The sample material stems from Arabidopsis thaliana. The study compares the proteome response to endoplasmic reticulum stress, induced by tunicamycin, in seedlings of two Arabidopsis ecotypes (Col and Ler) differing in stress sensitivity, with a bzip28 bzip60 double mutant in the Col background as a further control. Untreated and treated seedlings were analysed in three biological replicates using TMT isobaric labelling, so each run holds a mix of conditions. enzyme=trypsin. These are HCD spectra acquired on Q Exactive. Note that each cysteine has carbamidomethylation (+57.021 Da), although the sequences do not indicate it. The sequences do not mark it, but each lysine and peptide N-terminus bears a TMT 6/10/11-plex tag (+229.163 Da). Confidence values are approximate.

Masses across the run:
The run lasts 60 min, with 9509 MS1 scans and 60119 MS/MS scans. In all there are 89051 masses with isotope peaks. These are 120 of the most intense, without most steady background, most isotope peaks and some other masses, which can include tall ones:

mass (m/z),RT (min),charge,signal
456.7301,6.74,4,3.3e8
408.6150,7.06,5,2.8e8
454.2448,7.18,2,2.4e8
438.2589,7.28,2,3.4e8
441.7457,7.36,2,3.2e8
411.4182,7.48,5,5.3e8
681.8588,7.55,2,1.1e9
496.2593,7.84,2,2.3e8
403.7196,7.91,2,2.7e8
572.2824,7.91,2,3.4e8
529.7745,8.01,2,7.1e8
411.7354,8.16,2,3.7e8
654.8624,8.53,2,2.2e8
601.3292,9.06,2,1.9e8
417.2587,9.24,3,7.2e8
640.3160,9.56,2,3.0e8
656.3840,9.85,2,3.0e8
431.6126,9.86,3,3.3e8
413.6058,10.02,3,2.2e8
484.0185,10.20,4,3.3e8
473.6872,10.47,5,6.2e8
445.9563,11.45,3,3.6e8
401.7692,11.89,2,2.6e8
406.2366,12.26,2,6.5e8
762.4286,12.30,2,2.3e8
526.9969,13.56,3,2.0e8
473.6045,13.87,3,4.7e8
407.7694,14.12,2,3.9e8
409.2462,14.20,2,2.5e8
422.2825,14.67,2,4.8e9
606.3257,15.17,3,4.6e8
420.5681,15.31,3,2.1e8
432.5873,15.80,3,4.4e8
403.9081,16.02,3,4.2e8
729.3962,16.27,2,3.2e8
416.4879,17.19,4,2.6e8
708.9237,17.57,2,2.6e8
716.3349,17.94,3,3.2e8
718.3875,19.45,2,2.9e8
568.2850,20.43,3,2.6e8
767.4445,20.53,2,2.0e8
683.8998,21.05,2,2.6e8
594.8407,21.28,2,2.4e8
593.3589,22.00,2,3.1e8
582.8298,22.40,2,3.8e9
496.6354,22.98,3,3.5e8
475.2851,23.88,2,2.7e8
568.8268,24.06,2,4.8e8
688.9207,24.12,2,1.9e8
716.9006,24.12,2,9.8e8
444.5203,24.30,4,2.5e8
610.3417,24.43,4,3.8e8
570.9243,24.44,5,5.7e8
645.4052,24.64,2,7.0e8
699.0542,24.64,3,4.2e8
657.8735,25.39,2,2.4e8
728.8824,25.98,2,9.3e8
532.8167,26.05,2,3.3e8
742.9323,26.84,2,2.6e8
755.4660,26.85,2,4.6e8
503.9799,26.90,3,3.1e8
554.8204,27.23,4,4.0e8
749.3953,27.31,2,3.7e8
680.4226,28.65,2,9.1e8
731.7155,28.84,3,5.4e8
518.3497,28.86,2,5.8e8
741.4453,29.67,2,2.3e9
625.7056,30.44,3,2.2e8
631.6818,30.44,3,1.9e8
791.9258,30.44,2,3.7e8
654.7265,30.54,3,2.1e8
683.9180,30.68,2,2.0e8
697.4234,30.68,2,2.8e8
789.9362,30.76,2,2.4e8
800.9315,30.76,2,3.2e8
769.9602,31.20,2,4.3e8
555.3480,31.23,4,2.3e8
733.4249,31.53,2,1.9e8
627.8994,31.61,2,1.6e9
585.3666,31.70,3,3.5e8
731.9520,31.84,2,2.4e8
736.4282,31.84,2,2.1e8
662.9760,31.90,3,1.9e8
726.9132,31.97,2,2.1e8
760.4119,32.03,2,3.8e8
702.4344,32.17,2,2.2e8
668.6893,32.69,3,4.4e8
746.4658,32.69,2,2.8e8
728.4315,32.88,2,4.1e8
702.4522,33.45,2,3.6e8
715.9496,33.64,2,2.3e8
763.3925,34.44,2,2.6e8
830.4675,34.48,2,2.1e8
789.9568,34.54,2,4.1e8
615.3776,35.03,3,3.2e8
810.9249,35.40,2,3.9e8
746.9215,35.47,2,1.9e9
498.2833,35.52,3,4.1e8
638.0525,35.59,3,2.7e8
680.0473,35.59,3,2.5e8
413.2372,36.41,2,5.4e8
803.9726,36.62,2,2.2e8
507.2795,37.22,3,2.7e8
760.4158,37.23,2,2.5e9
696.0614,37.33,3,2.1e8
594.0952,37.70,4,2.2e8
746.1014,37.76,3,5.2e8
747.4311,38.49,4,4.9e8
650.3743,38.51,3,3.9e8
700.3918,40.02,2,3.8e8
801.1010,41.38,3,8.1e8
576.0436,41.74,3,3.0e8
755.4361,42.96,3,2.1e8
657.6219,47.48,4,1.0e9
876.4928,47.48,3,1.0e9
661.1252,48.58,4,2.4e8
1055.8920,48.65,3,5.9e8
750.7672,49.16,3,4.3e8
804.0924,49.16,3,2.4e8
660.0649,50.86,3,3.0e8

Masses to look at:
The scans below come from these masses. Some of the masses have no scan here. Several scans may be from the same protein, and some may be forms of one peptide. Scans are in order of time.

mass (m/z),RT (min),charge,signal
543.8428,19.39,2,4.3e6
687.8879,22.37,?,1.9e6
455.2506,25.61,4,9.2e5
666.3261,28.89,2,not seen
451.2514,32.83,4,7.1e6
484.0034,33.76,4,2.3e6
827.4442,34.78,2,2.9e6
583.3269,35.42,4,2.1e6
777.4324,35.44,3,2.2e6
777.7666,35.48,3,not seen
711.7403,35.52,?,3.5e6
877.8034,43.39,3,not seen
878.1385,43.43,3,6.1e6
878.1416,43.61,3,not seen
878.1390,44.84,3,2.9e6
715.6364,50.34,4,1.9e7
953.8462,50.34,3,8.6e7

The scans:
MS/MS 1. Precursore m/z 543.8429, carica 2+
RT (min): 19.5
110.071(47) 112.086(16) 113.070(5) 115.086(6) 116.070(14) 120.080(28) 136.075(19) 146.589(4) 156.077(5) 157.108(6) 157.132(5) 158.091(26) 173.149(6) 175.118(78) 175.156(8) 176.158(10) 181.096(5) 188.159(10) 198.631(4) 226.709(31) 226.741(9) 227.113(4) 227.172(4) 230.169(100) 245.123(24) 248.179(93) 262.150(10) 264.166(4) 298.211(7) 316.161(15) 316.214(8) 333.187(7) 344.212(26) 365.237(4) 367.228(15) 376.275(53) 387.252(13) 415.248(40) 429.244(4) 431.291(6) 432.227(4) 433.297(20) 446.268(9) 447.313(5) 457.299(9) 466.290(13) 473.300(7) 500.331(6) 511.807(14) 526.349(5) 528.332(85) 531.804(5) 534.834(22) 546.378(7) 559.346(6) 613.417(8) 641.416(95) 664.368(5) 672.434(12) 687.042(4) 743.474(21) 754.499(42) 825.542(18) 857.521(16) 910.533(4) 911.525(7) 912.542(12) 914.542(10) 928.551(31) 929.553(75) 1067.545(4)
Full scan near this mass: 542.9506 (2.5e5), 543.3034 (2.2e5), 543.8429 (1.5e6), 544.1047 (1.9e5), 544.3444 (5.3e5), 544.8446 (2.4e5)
Interpretation: NALILASR
How sure: 99%
Runners-up: none in contention
From: Deoxyhypusine hydroxylase (At3g58180, Q94JW0)
Peaks accounted for:
y(1)+: 175.118
y(2)+: 262.150
y(3)+: 333.187
y(4)+: 446.268
y(5)+: 559.346
y(6)+: 672.434
y(7)+: 743.474
b(1)+: 344.212
b(2)+: 415.248
b(3)+: 528.332
b(4)+: 641.416
b(5)+: 754.499
b(6)+: 825.542
y(1)-H2O+: 157.108
y(1)-NH3+: 158.091
y(2)-NH3+: 245.123
y(3)-NH3+: 316.161
y(4)-NH3+: 429.244
a(1)+: 316.214
a(2)+: 387.252
a(3)+: 500.331
a(4)+: 613.417
precursor-H2O++: 534.834
int LI: 227.172
int ALI: 298.211
immonium R-NH3: 112.086
intact tag: 230.169

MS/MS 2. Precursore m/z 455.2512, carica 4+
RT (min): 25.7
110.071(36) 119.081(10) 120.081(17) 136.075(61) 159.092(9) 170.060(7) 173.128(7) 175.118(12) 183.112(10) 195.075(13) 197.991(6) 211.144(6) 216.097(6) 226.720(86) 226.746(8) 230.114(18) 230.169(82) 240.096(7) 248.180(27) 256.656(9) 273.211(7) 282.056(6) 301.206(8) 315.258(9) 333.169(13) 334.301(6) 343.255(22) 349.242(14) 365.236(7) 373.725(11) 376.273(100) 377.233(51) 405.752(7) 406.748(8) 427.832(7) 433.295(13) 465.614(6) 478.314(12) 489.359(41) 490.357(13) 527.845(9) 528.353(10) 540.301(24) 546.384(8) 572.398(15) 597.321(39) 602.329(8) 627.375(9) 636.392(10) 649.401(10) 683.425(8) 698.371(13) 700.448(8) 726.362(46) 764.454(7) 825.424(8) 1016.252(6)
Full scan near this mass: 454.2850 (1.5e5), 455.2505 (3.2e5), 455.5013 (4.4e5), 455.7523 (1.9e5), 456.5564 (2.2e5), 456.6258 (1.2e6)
Interpretation: FYGEVTQQM(ox)LK
How sure: 99%
Runners-up: none in contention
From: Phosphoribulokinase, chloroplastic (At1g32060, P25697)
Peaks accounted for:
y(1)+: 376.273
y(2)+: 489.359
y(3)+: 636.392
y(4)+: 764.454
b(1)+: 377.233
b(2)+: 540.301
b(3)+: 597.321
b(4)+: 726.362
b(5)+: 825.424
y(3)-CH4SO+: 572.398
y(4)-CH4SO+: 700.448
y(8)-H2O++: 602.329
a(1)+: 349.242
a(4)+: 698.371
int TQ: 230.114
immonium F: 120.081
immonium Y: 136.075
intact tag: 230.169
y(2)+ 13C: 490.357

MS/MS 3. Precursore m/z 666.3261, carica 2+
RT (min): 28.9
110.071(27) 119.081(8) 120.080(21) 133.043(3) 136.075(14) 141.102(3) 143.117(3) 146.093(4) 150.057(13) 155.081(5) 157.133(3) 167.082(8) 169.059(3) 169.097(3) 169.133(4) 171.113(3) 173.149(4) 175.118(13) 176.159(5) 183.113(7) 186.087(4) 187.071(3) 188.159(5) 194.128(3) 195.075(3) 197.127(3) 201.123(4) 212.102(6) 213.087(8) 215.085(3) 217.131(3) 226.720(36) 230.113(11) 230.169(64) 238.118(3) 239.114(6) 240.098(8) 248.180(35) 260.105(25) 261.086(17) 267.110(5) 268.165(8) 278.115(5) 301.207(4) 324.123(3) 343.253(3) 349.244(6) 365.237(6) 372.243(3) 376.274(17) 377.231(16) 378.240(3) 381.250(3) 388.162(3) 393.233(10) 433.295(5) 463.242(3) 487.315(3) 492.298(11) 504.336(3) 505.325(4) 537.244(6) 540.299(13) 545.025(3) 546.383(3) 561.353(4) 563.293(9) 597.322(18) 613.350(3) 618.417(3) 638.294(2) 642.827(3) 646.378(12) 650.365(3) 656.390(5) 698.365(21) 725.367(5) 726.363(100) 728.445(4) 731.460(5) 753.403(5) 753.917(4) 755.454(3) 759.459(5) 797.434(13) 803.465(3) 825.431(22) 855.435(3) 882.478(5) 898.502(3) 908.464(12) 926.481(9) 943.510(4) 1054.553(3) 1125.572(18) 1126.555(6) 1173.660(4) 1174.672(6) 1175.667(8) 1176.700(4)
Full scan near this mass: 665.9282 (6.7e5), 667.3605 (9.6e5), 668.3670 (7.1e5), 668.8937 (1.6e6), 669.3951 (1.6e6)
Against scan 2, the neutral mass is about 486.34 Da lighter. Shared peaks include scan 2's b(1)+, b(2)+, b(3)+, b(4)+ and b(5)+. Shifted by that mass: that scan's y(3)+ to 150.057 (y(1)+ here), y(4)+ to 278.115 (y(2)+ here).
Interpretation: FYGEVTQQM
How sure: 99%
Runners-up: none in contention
From: Phosphoribulokinase, chloroplastic (At1g32060, P25697)
Peaks accounted for:
y(1)+: 150.057
y(2)+: 278.115
b(1)+: 377.231
b(2)+: 540.299
b(3)+: 597.322
b(4)+: 726.363
b(5)+: 825.431
b(6)+: 926.481
y(2)-H2O+: 260.105
y(2)-NH3+: 261.086
y(3)-H2O+: 388.162
b(6)-H2O+: 908.464
a(1)+: 349.244
a(4)+: 698.365
a(5)+: 797.434
immonium F: 120.080
immonium Y: 136.075
intact tag: 230.169
b(1)+ 13C: 378.240

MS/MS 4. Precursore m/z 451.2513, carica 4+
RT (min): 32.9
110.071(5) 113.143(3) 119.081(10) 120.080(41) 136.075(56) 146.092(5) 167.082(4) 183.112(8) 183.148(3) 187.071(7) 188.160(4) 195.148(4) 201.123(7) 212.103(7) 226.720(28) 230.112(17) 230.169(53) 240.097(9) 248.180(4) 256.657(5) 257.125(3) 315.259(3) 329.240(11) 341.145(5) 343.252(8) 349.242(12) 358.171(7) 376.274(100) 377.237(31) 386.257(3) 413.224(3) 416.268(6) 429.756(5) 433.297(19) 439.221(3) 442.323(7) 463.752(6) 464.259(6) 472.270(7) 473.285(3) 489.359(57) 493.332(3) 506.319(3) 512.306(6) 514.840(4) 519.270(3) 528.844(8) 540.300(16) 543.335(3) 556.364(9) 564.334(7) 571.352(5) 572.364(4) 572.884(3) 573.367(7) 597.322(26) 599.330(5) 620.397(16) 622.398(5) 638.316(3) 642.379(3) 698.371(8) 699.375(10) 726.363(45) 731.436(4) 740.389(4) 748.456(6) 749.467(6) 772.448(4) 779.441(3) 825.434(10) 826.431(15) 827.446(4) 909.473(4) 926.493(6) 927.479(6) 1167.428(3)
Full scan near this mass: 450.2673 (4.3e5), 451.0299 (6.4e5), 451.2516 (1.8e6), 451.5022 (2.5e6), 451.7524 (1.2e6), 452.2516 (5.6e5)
Relative to scan 2, the neutral mass is about 16.00 Da lighter. Shared peaks include scan 2's b(1)+, b(2)+, b(3)+, b(4)+, b(5)+, y(1)+ and y(2)+. Shifted by that mass: scan 2's y(3)+ to 620.397, y(4)+ to 748.456.
Interpretation: FYGEVTQQMLK
How sure: 99%
Runners-up: none in contention
From: Phosphoribulokinase, chloroplastic (At1g32060, P25697)
Peaks accounted for:
y(1)+: 376.274
y(2)+: 489.359
y(3)+: 620.397
y(4)+: 748.456
b(1)+: 377.237
b(2)+: 540.300
b(3)+: 597.322
b(4)+: 726.363
b(5)+: 825.434
y(4)-NH3+: 731.436
a(1)+: 349.242
a(2)+: 512.306
a(4)+: 698.371
int VT-H2O: 183.112
int GE: 187.071
int VT: 201.123
int TQ-H2O: 212.103
int TQ: 230.112
int QQ: 257.125
int TQQ: 358.171
immonium F: 120.080
immonium Y: 136.075
intact tag: 230.169

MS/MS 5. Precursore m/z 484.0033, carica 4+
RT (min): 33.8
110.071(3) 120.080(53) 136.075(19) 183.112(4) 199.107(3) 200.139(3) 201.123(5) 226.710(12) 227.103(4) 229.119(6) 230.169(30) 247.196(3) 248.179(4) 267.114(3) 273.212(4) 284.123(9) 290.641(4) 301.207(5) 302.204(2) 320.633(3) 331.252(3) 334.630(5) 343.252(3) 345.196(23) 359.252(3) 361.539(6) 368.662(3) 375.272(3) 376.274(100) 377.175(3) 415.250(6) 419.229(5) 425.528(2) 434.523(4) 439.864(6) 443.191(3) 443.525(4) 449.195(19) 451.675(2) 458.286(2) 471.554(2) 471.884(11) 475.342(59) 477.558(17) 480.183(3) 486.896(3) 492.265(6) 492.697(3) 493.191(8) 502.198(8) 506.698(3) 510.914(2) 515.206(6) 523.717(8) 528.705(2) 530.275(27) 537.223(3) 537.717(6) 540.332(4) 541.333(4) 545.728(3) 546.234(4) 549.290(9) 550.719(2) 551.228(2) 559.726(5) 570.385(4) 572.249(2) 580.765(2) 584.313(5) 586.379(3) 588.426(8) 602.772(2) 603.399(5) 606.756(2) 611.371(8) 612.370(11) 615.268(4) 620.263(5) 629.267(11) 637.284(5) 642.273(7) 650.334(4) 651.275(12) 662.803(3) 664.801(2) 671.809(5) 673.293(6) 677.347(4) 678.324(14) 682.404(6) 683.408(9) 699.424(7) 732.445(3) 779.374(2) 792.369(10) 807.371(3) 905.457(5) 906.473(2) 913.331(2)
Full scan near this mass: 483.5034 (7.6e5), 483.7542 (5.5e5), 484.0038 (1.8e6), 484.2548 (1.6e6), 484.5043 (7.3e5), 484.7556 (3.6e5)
Interpretation: ANDFDLMYEQVK at M+2
How sure: 99%
Runners-up: none in contention
From: Phosphoribulokinase, chloroplastic (At1g32060, P25697)
Peaks accounted for:
y(1)+: 376.274
y(2)+: 475.342
y(3)+: 603.399
y(3)++: 302.204
y(4)+: 732.445
b(1)+: 301.207
b(2)+: 415.250
b(3)+: 530.275
b(4)+: 677.347
b(5)+: 792.369
b(6)+: 905.457
y(1)-NH3+: 359.252
y(3)-NH3+: 586.379
a(1)+: 273.212
immonium F: 120.080
immonium Y: 136.075
intact tag: 230.169
b(6)+ 13C: 906.473

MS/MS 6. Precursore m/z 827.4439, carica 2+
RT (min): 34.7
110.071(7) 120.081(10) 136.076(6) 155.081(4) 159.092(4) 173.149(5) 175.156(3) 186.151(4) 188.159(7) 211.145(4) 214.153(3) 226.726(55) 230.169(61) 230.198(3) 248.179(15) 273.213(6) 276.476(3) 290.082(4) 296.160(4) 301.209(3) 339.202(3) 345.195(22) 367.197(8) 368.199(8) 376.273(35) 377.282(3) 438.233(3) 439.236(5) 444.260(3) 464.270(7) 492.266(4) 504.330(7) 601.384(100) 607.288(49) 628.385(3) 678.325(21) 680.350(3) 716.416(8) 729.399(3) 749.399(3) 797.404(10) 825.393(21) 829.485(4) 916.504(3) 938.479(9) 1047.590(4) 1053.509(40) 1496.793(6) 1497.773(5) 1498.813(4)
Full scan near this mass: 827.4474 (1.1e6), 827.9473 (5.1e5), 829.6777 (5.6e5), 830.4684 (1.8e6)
Interpretation: DFDAFIDPQK
How sure: 99%
Runners-up: none in contention
From: Phosphoribulokinase, chloroplastic (At1g32060, P25697)
Peaks accounted for:
y(1)+: 376.273
y(2)+: 504.330
y(3)+: 601.384
y(4)+: 716.416
y(5)+: 829.485
y(7)+: 1047.590
b(1)+: 345.195
b(2)+: 492.266
b(3)+: 607.288
b(4)+: 678.325
b(5)+: 825.393
b(6)+: 938.479
b(7)+: 1053.509
a(2)+: 464.270
a(5)+: 797.404
immonium F: 120.081
intact tag: 230.169
y(1)+ 13C: 377.282

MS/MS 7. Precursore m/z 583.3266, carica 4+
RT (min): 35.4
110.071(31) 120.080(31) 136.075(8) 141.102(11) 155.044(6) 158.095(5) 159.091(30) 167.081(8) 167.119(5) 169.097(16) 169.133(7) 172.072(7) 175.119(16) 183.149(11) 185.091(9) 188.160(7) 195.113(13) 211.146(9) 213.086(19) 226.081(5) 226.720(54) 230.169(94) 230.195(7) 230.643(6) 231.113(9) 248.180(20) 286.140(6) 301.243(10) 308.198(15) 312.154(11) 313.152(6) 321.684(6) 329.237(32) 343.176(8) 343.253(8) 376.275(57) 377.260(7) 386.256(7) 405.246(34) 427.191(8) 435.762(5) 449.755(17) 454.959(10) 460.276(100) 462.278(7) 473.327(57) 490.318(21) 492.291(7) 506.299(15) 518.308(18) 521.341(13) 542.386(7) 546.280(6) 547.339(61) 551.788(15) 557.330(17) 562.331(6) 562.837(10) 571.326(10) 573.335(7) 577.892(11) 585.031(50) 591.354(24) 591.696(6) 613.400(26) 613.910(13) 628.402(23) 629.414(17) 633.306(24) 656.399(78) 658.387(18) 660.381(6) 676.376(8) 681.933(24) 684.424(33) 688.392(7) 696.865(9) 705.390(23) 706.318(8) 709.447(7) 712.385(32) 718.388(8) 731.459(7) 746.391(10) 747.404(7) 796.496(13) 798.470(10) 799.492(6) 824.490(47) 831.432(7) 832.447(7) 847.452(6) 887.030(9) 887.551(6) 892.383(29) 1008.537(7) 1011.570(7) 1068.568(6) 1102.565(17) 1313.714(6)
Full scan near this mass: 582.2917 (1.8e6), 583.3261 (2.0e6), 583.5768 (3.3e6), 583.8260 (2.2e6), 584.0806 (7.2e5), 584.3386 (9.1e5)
Interpretation: VMPVPAPPPLPSAGNEGNK
How sure: 99%
Runners-up: none in contention
From: Protein YIP4b (YIP4B, Q93VH1)
Peaks accounted for:
y(1)+: 376.275
y(2)+: 490.318
y(3)+: 547.339
y(4)+: 676.376
y(6)+: 847.452
y(9)+: 1102.565
y(9)++: 551.788
b(1)+: 329.237
b(2)+: 460.276
b(3)+: 557.330
b(4)+: 656.399
b(6)+: 824.490
y(12)-NH3++: 696.865
a(1)+: 301.243
a(4)+: 628.402
a(6)+: 796.496
int PPL: 308.198
int PSAG: 313.152
int PPPL: 405.246
int PSAGN: 427.191
int PAPPPL: 573.335
intact tag: 230.169
a(4)+ 13C: 629.414

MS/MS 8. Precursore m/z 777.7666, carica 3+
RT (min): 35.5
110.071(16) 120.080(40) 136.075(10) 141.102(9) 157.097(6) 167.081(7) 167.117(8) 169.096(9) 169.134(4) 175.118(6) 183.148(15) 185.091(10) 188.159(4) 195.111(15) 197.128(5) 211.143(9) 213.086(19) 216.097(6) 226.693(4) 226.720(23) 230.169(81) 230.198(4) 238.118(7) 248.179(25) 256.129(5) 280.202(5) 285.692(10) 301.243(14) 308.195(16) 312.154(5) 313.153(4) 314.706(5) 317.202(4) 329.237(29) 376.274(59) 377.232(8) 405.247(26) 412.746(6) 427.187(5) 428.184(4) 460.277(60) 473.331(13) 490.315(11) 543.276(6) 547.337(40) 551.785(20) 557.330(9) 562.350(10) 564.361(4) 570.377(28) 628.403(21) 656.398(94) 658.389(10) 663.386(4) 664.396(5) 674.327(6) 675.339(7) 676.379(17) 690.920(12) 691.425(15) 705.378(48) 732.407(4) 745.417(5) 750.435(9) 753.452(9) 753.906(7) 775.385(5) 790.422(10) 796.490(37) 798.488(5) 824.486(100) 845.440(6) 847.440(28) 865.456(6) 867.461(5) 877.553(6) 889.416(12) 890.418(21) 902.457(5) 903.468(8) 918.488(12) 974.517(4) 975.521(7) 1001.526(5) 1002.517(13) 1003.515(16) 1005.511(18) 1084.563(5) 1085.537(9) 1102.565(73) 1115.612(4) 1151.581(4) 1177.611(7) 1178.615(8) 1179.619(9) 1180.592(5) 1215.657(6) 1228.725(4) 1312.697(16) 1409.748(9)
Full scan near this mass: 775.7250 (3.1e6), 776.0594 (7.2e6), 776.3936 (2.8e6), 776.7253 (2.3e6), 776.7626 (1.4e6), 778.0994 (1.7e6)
Interpretation: VMPVPAPPPLPSAGNEGNK at M+1
How sure: 99%
Runners-up: none in contention
From: Protein YIP4b (YIP4B, Q93VH1)
Peaks accounted for:
y(1)+: 376.274
y(2)+: 490.315
y(3)+: 547.337
y(4)+: 676.379
y(5)+: 790.422
y(6)+: 847.440
y(7)+: 918.488
y(8)+: 1005.511
y(9)+: 1102.565
y(9)++: 551.785
y(10)+: 1215.657
y(11)+: 1312.697
y(12)+: 1409.748
y(12)++: 705.378
y(13)++: 753.906
y(18)++: 1001.526
b(1)+: 329.237
b(2)+: 460.277
b(3)+: 557.330
b(4)+: 656.398
b(5)+: 753.452
b(6)+: 824.486
b(10)+: 1228.725
y(9)-H2O+: 1084.563
y(9)-NH3+: 1085.537
y(9)-NH3++: 543.276
a(1)+: 301.243
a(4)+: 628.403
a(6)+: 796.490
int PA-CO: 141.102
int PS-CO: 157.097
int PS-H2O: 167.081
int PP-CO: 167.117
int PA: 169.096
int PV-CO: 169.134
int PL-CO: 183.148
int PS: 185.091
int PP: 195.111
int PV: 197.128
int PL: 211.143
int SAG: 216.097
int PSA-H2O: 238.118
int PSA: 256.129
int PPL: 308.195
int PSAG: 313.153
int PPPL: 405.247
int PSAGN: 427.187
intact tag: 230.169

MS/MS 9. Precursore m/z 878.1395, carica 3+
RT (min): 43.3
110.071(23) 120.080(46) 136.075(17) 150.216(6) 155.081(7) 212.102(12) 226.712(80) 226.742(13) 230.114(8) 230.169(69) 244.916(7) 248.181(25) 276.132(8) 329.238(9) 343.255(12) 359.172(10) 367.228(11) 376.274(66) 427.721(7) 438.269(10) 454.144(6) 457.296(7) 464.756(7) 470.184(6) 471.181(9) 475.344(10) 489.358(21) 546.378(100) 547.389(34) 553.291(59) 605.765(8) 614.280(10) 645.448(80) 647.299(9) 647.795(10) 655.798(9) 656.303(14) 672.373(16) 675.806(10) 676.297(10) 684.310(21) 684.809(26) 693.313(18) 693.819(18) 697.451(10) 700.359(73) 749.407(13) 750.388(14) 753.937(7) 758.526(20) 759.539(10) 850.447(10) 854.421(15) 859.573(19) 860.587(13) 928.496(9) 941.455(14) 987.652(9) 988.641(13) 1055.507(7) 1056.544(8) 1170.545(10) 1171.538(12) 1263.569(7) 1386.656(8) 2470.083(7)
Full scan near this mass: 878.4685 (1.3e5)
Interpretation: HADFPGSNN(deam)GTGLFQTIVGLK
How sure: 95%
Runners-up: none in contention
From: Phosphoribulokinase, chloroplastic (At1g32060, P25697)
Peaks accounted for:
y(1)+: 376.274
y(2)+: 489.358
y(3)+: 546.378
y(4)+: 645.448
y(5)+: 758.526
y(6)+: 859.573
b(1)+: 367.228
b(2)+: 438.269
b(3)+: 553.291
b(4)+: 700.359
b(6)++: 427.721
b(7)+: 941.455
b(8)+: 1055.507
b(9)+: 1170.545
b(10)++: 614.280
b(12)++: 693.313
b(10)-NH3++: 605.765
b(11)-H2O++: 655.798
b(12)-H2O++: 684.310
b(12)-NH3++: 684.809
a(4)+: 672.373
int PG: 155.081
int QT-H2O: 212.102
int QT: 230.114
int FQ: 276.132
int PGSNN(deam): 471.181
immonium H: 110.071
immonium F: 120.080
intact tag: 230.169
y(3)+ 13C: 547.389
b(11)-H2O++ 13C: 656.303
b(12)++ 13C: 693.819
y(5)+ 13C: 759.539
y(6)+ 13C: 860.587
b(9)+ 13C: 1171.538

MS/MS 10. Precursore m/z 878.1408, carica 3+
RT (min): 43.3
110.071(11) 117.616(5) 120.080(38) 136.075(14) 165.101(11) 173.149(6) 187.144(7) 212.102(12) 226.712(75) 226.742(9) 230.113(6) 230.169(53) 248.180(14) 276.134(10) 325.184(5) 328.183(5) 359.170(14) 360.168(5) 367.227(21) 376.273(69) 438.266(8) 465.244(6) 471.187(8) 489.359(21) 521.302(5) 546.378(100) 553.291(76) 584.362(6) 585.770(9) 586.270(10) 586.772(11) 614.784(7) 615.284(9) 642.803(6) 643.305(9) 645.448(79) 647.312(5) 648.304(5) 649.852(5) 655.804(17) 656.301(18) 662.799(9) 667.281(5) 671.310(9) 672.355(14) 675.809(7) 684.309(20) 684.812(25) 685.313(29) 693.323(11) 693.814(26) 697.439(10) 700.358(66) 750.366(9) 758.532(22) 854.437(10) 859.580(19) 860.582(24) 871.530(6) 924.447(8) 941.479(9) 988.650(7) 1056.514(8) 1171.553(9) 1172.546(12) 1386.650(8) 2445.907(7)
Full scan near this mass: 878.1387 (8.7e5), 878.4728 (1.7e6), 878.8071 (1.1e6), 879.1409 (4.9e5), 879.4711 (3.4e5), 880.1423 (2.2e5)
The same precursor as scan 9 and at about the same time. Shared peaks include scan 9's b(4)+, b(12)++, y(1)+, y(2)+, y(3)+, y(4)+, y(5)+ and y(6)+.
Interpretation: HADFPGSNN(deam)GTGLFQTIVGLK
How sure: 70%
Runners-up: HADFPGSN(deam)NGTGLFQTIVGLK (30%)
From: Phosphoribulokinase, chloroplastic (At1g32060, P25697)
Fragments explained for the leading candidate:
y(1)+: 376.273
y(2)+: 489.359
y(3)+: 546.378
y(4)+: 645.448
y(5)+: 758.532
y(6)+: 859.580
b(1)+: 367.227
b(2)+: 438.266
b(3)+: 553.291
b(4)+: 700.358
b(6)+: 854.437
b(9)++: 585.770
b(12)++: 693.323
b(11)-H2O++: 655.804
b(11)-NH3++: 656.301
b(12)-H2O++: 684.309
b(12)-NH3++: 684.812
a(4)+: 672.355
int QT-H2O: 212.102
int QT: 230.113
int FQ: 276.134
int PGSNN(deam): 471.187
immonium H: 110.071
immonium F: 120.080
intact tag: 230.169
b(9)++ 13C: 586.270
b(9)++ 13C2: 586.772
b(12)-NH3++ 13C: 685.313

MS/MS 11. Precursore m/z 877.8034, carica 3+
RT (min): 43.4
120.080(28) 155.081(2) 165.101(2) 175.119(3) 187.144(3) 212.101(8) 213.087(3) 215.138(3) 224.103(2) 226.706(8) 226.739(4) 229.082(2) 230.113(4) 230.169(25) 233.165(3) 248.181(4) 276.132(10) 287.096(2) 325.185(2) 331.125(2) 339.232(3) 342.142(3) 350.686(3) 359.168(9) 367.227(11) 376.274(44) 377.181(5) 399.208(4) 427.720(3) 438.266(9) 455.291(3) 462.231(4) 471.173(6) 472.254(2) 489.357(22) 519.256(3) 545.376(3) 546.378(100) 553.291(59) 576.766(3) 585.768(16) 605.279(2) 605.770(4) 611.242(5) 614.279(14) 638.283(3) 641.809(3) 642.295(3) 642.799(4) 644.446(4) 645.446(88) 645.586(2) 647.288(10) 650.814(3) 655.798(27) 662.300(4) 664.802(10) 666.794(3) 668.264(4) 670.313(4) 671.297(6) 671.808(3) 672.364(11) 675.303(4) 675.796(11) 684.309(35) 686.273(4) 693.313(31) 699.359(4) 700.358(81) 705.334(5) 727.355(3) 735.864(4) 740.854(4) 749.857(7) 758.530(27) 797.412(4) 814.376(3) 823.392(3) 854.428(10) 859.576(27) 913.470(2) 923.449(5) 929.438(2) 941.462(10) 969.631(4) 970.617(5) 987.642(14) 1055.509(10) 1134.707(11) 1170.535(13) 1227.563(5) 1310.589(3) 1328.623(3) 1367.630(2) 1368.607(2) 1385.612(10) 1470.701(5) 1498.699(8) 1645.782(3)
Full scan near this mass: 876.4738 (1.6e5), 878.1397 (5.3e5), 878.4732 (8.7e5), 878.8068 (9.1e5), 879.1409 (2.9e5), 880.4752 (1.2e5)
Relative to scan 9, the neutral mass is about 1.01 Da lighter. The peaks in common include scan 9's b(7)+, b(8)+, y(1)+, y(2)+, y(3)+, y(4)+, y(5)+ and y(6)+.
Interpretation: HADFPGSNNGTGLFQTIVGLK
How sure: 90%
Runners-up: none in contention
From: Phosphoribulokinase, chloroplastic (At1g32060, P25697)
Peaks accounted for:
y(1)+: 376.274
y(2)+: 489.357
y(3)+: 546.378
y(4)+: 645.446
y(5)+: 758.530
y(6)+: 859.576
y(7)+: 987.642
y(8)+: 1134.707
b(1)+: 367.227
b(2)+: 438.266
b(3)+: 553.291
b(4)+: 700.358
b(4)++: 350.686
b(5)+: 797.412
b(5)++: 399.208
b(6)+: 854.428
b(6)++: 427.720
b(7)+: 941.462
b(8)+: 1055.509
y(7)-H2O+: 969.631
y(7)-NH3+: 970.617
b(7)-H2O+: 923.449
b(7)-H2O++: 462.231
b(8)-H2O++: 519.256
b(9)-NH3++: 576.766
b(10)-NH3++: 605.279
b(11)-NH3+: 1310.589
b(11)-NH3++: 655.798
b(12)-NH3++: 684.309
b(13)-NH3++: 740.854
a(1)+: 339.232
a(4)+: 672.364
a(7)+: 913.470
int PG: 155.081
int TI-CO: 187.144
int QT-H2O: 212.101
int TI: 215.138
int QT: 230.113
int FQ: 276.132
int FQT-H2O: 359.168
int FQT: 377.181
immonium F: 120.080
intact tag: 230.169

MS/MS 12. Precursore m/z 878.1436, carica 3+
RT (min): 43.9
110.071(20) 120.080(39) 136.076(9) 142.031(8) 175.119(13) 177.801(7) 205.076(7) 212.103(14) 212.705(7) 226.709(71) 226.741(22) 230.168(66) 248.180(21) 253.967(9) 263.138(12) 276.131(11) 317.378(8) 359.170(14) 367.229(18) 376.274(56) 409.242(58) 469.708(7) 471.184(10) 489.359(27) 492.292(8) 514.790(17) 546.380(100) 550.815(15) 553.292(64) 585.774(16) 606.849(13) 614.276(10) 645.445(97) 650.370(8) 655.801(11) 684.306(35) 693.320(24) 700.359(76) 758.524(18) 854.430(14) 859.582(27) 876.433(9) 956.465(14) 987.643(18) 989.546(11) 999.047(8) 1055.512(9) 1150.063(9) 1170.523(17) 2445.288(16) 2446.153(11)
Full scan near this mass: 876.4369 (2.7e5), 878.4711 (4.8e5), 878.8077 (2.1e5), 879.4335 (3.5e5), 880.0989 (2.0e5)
Same precursor as scan 9. Recurring here: scan 9's b(10)++, b(12)++, y(1)+, y(2)+, y(3)+, y(4)+, y(5)+ and y(6)+.
Interpretation: HADFPGSNN(deam)GTGLFQTIVGLK
How sure: 85%
Runners-up: none in contention
From: Phosphoribulokinase, chloroplastic (At1g32060, P25697)
Peaks accounted for:
y(1)+: 376.274
y(2)+: 489.359
y(3)+: 546.380
y(4)+: 645.445
y(5)+: 758.524
y(6)+: 859.582
y(7)+: 987.643
b(1)+: 367.229
b(3)+: 553.292
b(4)+: 700.359
b(6)+: 854.430
b(8)+: 1055.512
b(9)+: 1170.523
b(9)++: 585.774
b(10)++: 614.276
b(12)++: 693.320
b(11)-H2O++: 655.801
b(12)-H2O++: 684.306
int FQ: 276.131
int PGSNN(deam): 471.184
immonium H: 110.071
immonium F: 120.080
intact tag: 230.168

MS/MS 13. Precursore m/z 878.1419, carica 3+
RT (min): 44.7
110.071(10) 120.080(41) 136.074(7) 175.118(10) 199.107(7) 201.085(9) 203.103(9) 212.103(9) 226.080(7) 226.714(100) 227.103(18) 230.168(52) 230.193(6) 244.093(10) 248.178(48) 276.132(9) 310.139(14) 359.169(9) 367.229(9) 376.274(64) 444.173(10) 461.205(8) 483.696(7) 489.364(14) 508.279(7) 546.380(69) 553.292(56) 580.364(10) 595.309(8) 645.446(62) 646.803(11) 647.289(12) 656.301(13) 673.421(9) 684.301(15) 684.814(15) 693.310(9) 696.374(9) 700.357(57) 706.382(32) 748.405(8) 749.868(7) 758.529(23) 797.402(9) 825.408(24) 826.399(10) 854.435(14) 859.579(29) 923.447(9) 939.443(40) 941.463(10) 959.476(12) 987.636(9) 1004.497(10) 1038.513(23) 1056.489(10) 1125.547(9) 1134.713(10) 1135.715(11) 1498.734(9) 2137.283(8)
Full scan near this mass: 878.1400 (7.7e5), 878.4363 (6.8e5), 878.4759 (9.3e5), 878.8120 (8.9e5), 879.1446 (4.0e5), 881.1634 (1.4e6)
Same precursor as scan 12. A modification may sit on another residue here, which would move the fragments between the two sites. The peaks in common include scan 12's b(12)++, y(1)+, y(2)+, y(3)+, y(4)+, y(5)+, y(6)+ and y(7)+.
Interpretation: HADFPGSN(deam)NGTGLFQTIVGLK
How sure: 55%
Runners-up: HADFPGSNN(deam)GTGLFQTIVGLK (45%)
From: Phosphoribulokinase, chloroplastic (At1g32060, P25697)
Fragments explained for the leading candidate:
y(1)+: 376.274
y(2)+: 489.364
y(3)+: 546.380
y(4)+: 645.446
y(5)+: 758.529
y(6)+: 859.579
y(7)+: 987.636
y(8)+: 1134.713
b(1)+: 367.229
b(3)+: 553.292
b(4)+: 700.357
b(5)+: 797.402
b(6)+: 854.435
b(7)+: 941.463
b(8)+: 1056.489
b(12)++: 693.310
b(13)++: 749.868
b(7)-H2O+: 923.447
b(11)-NH3++: 656.301
b(12)-H2O++: 684.301
b(12)-NH3++: 684.814
int FQ: 276.132
immonium H: 110.071
immonium F: 120.080
intact tag: 230.168
y(8)+ 13C: 1135.715

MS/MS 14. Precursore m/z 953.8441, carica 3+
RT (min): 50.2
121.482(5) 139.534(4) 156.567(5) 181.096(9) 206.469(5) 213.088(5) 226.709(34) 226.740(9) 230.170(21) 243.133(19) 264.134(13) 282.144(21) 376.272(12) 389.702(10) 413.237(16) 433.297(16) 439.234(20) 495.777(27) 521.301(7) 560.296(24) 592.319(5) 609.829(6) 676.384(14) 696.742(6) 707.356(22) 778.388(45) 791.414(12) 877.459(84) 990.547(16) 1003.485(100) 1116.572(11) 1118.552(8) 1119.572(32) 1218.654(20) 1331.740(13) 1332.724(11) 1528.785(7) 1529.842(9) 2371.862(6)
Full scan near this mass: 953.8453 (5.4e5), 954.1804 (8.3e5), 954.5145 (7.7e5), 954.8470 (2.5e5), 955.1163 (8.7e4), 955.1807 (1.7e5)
Interpretation: QYADAVIEVLPTTLIPDDNEGK
How sure: 99%
Runners-up: none in contention
From: Phosphoribulokinase, chloroplastic (At1g32060, P25697)
Peaks accounted for:
y(1)+: 376.272
y(2)+: 433.297
y(4)+: 676.384
y(5)+: 791.414
y(7)+: 1003.485
y(8)+: 1116.572
y(12)+: 1528.785
b(2)+: 521.301
b(3)+: 592.319
b(4)+: 707.356
b(5)+: 778.388
b(6)+: 877.459
b(7)+: 990.547
b(8)+: 1119.572
b(9)+: 1218.654
b(10)+: 1331.740
b(12)+: 1529.842
int PD: 213.088
int IE: 243.133
int AVIE: 413.237
intact tag: 230.170
b(10)+ 13C: 1332.724

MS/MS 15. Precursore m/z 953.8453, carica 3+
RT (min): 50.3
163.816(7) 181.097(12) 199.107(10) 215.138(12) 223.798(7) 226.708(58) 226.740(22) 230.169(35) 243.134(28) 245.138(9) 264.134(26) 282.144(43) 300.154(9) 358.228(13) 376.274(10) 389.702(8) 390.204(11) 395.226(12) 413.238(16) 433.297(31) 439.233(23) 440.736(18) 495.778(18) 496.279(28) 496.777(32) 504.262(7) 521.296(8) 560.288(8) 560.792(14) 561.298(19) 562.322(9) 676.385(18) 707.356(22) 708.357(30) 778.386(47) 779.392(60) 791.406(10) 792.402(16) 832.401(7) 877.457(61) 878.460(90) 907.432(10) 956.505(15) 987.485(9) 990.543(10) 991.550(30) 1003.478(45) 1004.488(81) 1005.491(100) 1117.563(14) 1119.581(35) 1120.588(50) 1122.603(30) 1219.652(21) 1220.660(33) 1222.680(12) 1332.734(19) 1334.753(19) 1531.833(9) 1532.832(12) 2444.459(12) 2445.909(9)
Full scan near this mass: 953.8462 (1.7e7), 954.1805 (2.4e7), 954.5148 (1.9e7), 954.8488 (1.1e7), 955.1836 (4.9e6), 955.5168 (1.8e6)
Same precursor as scan 14 and at about the same time. The peaks in common include scan 14's b(6)+, b(7)+, b(8)+, y(1)+, y(2)+, y(4)+, y(5)+ and y(7)+.
Interpretation: QYADAVIEVLPTTLIPDDNEGK
How sure: 99%
Runners-up: none in contention
From: Phosphoribulokinase, chloroplastic (At1g32060, P25697)
Peaks accounted for:
y(1)+: 376.274
y(2)+: 433.297
y(4)+: 676.385
y(5)+: 791.406
y(7)+: 1003.478
b(1)+: 358.228
b(2)+: 521.296
b(4)+: 707.356
b(5)+: 778.386
b(6)+: 877.457
b(7)+: 990.543
b(8)+: 1119.581
b(2)-NH3+: 504.262
int PTT-H2O: 282.144
int PTT: 300.154
int AVIE: 413.238
intact tag: 230.169

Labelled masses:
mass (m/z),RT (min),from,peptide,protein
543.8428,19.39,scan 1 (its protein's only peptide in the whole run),NALILASR,At3g58180 (rests on one peptide)
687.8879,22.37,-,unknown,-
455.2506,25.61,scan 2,FYGEVTQQM(ox)LK,At1g32060
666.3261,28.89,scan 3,FYGEVTQQM,At1g32060
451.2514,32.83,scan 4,FYGEVTQQMLK,At1g32060
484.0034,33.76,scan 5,ANDFDLMYEQVK at M+2,At1g32060
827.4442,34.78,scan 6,DFDAFIDPQK,At1g32060
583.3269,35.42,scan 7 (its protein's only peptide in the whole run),VMPVPAPPPLPSAGNEGNK,YIP4B (rests on one peptide)
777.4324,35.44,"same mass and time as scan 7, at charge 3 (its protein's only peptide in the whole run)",VMPVPAPPPLPSAGNEGNK,YIP4B (rests on one peptide)
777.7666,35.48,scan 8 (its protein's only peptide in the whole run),VMPVPAPPPLPSAGNEGNK at M+1,YIP4B (rests on one peptide)
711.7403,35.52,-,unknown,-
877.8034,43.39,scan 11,HADFPGSNNGTGLFQTIVGLK,At1g32060
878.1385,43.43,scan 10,HADFPGSNN(deam)GTGLFQTIVGLK (site uncertain),At1g32060
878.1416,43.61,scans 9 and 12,HADFPGSNN(deam)GTGLFQTIVGLK,At1g32060
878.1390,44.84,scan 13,HADFPGSN(deam)NGTGLFQTIVGLK (site uncertain),At1g32060
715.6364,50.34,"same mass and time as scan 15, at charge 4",QYADAVIEVLPTTLIPDDNEGK,At1g32060
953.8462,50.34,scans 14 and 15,QYADAVIEVLPTTLIPDDNEGK,At1g32060

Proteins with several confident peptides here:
- Scans 2, 3, 4, 5, 6, 9, 10, 11, 12, 13, 14 and 15: 6 peptides of Phosphoribulokinase, chloroplastic (At1g32060, P25697). These scans cover residues 124-135, 226-257 and 343-374 of its 395 residues.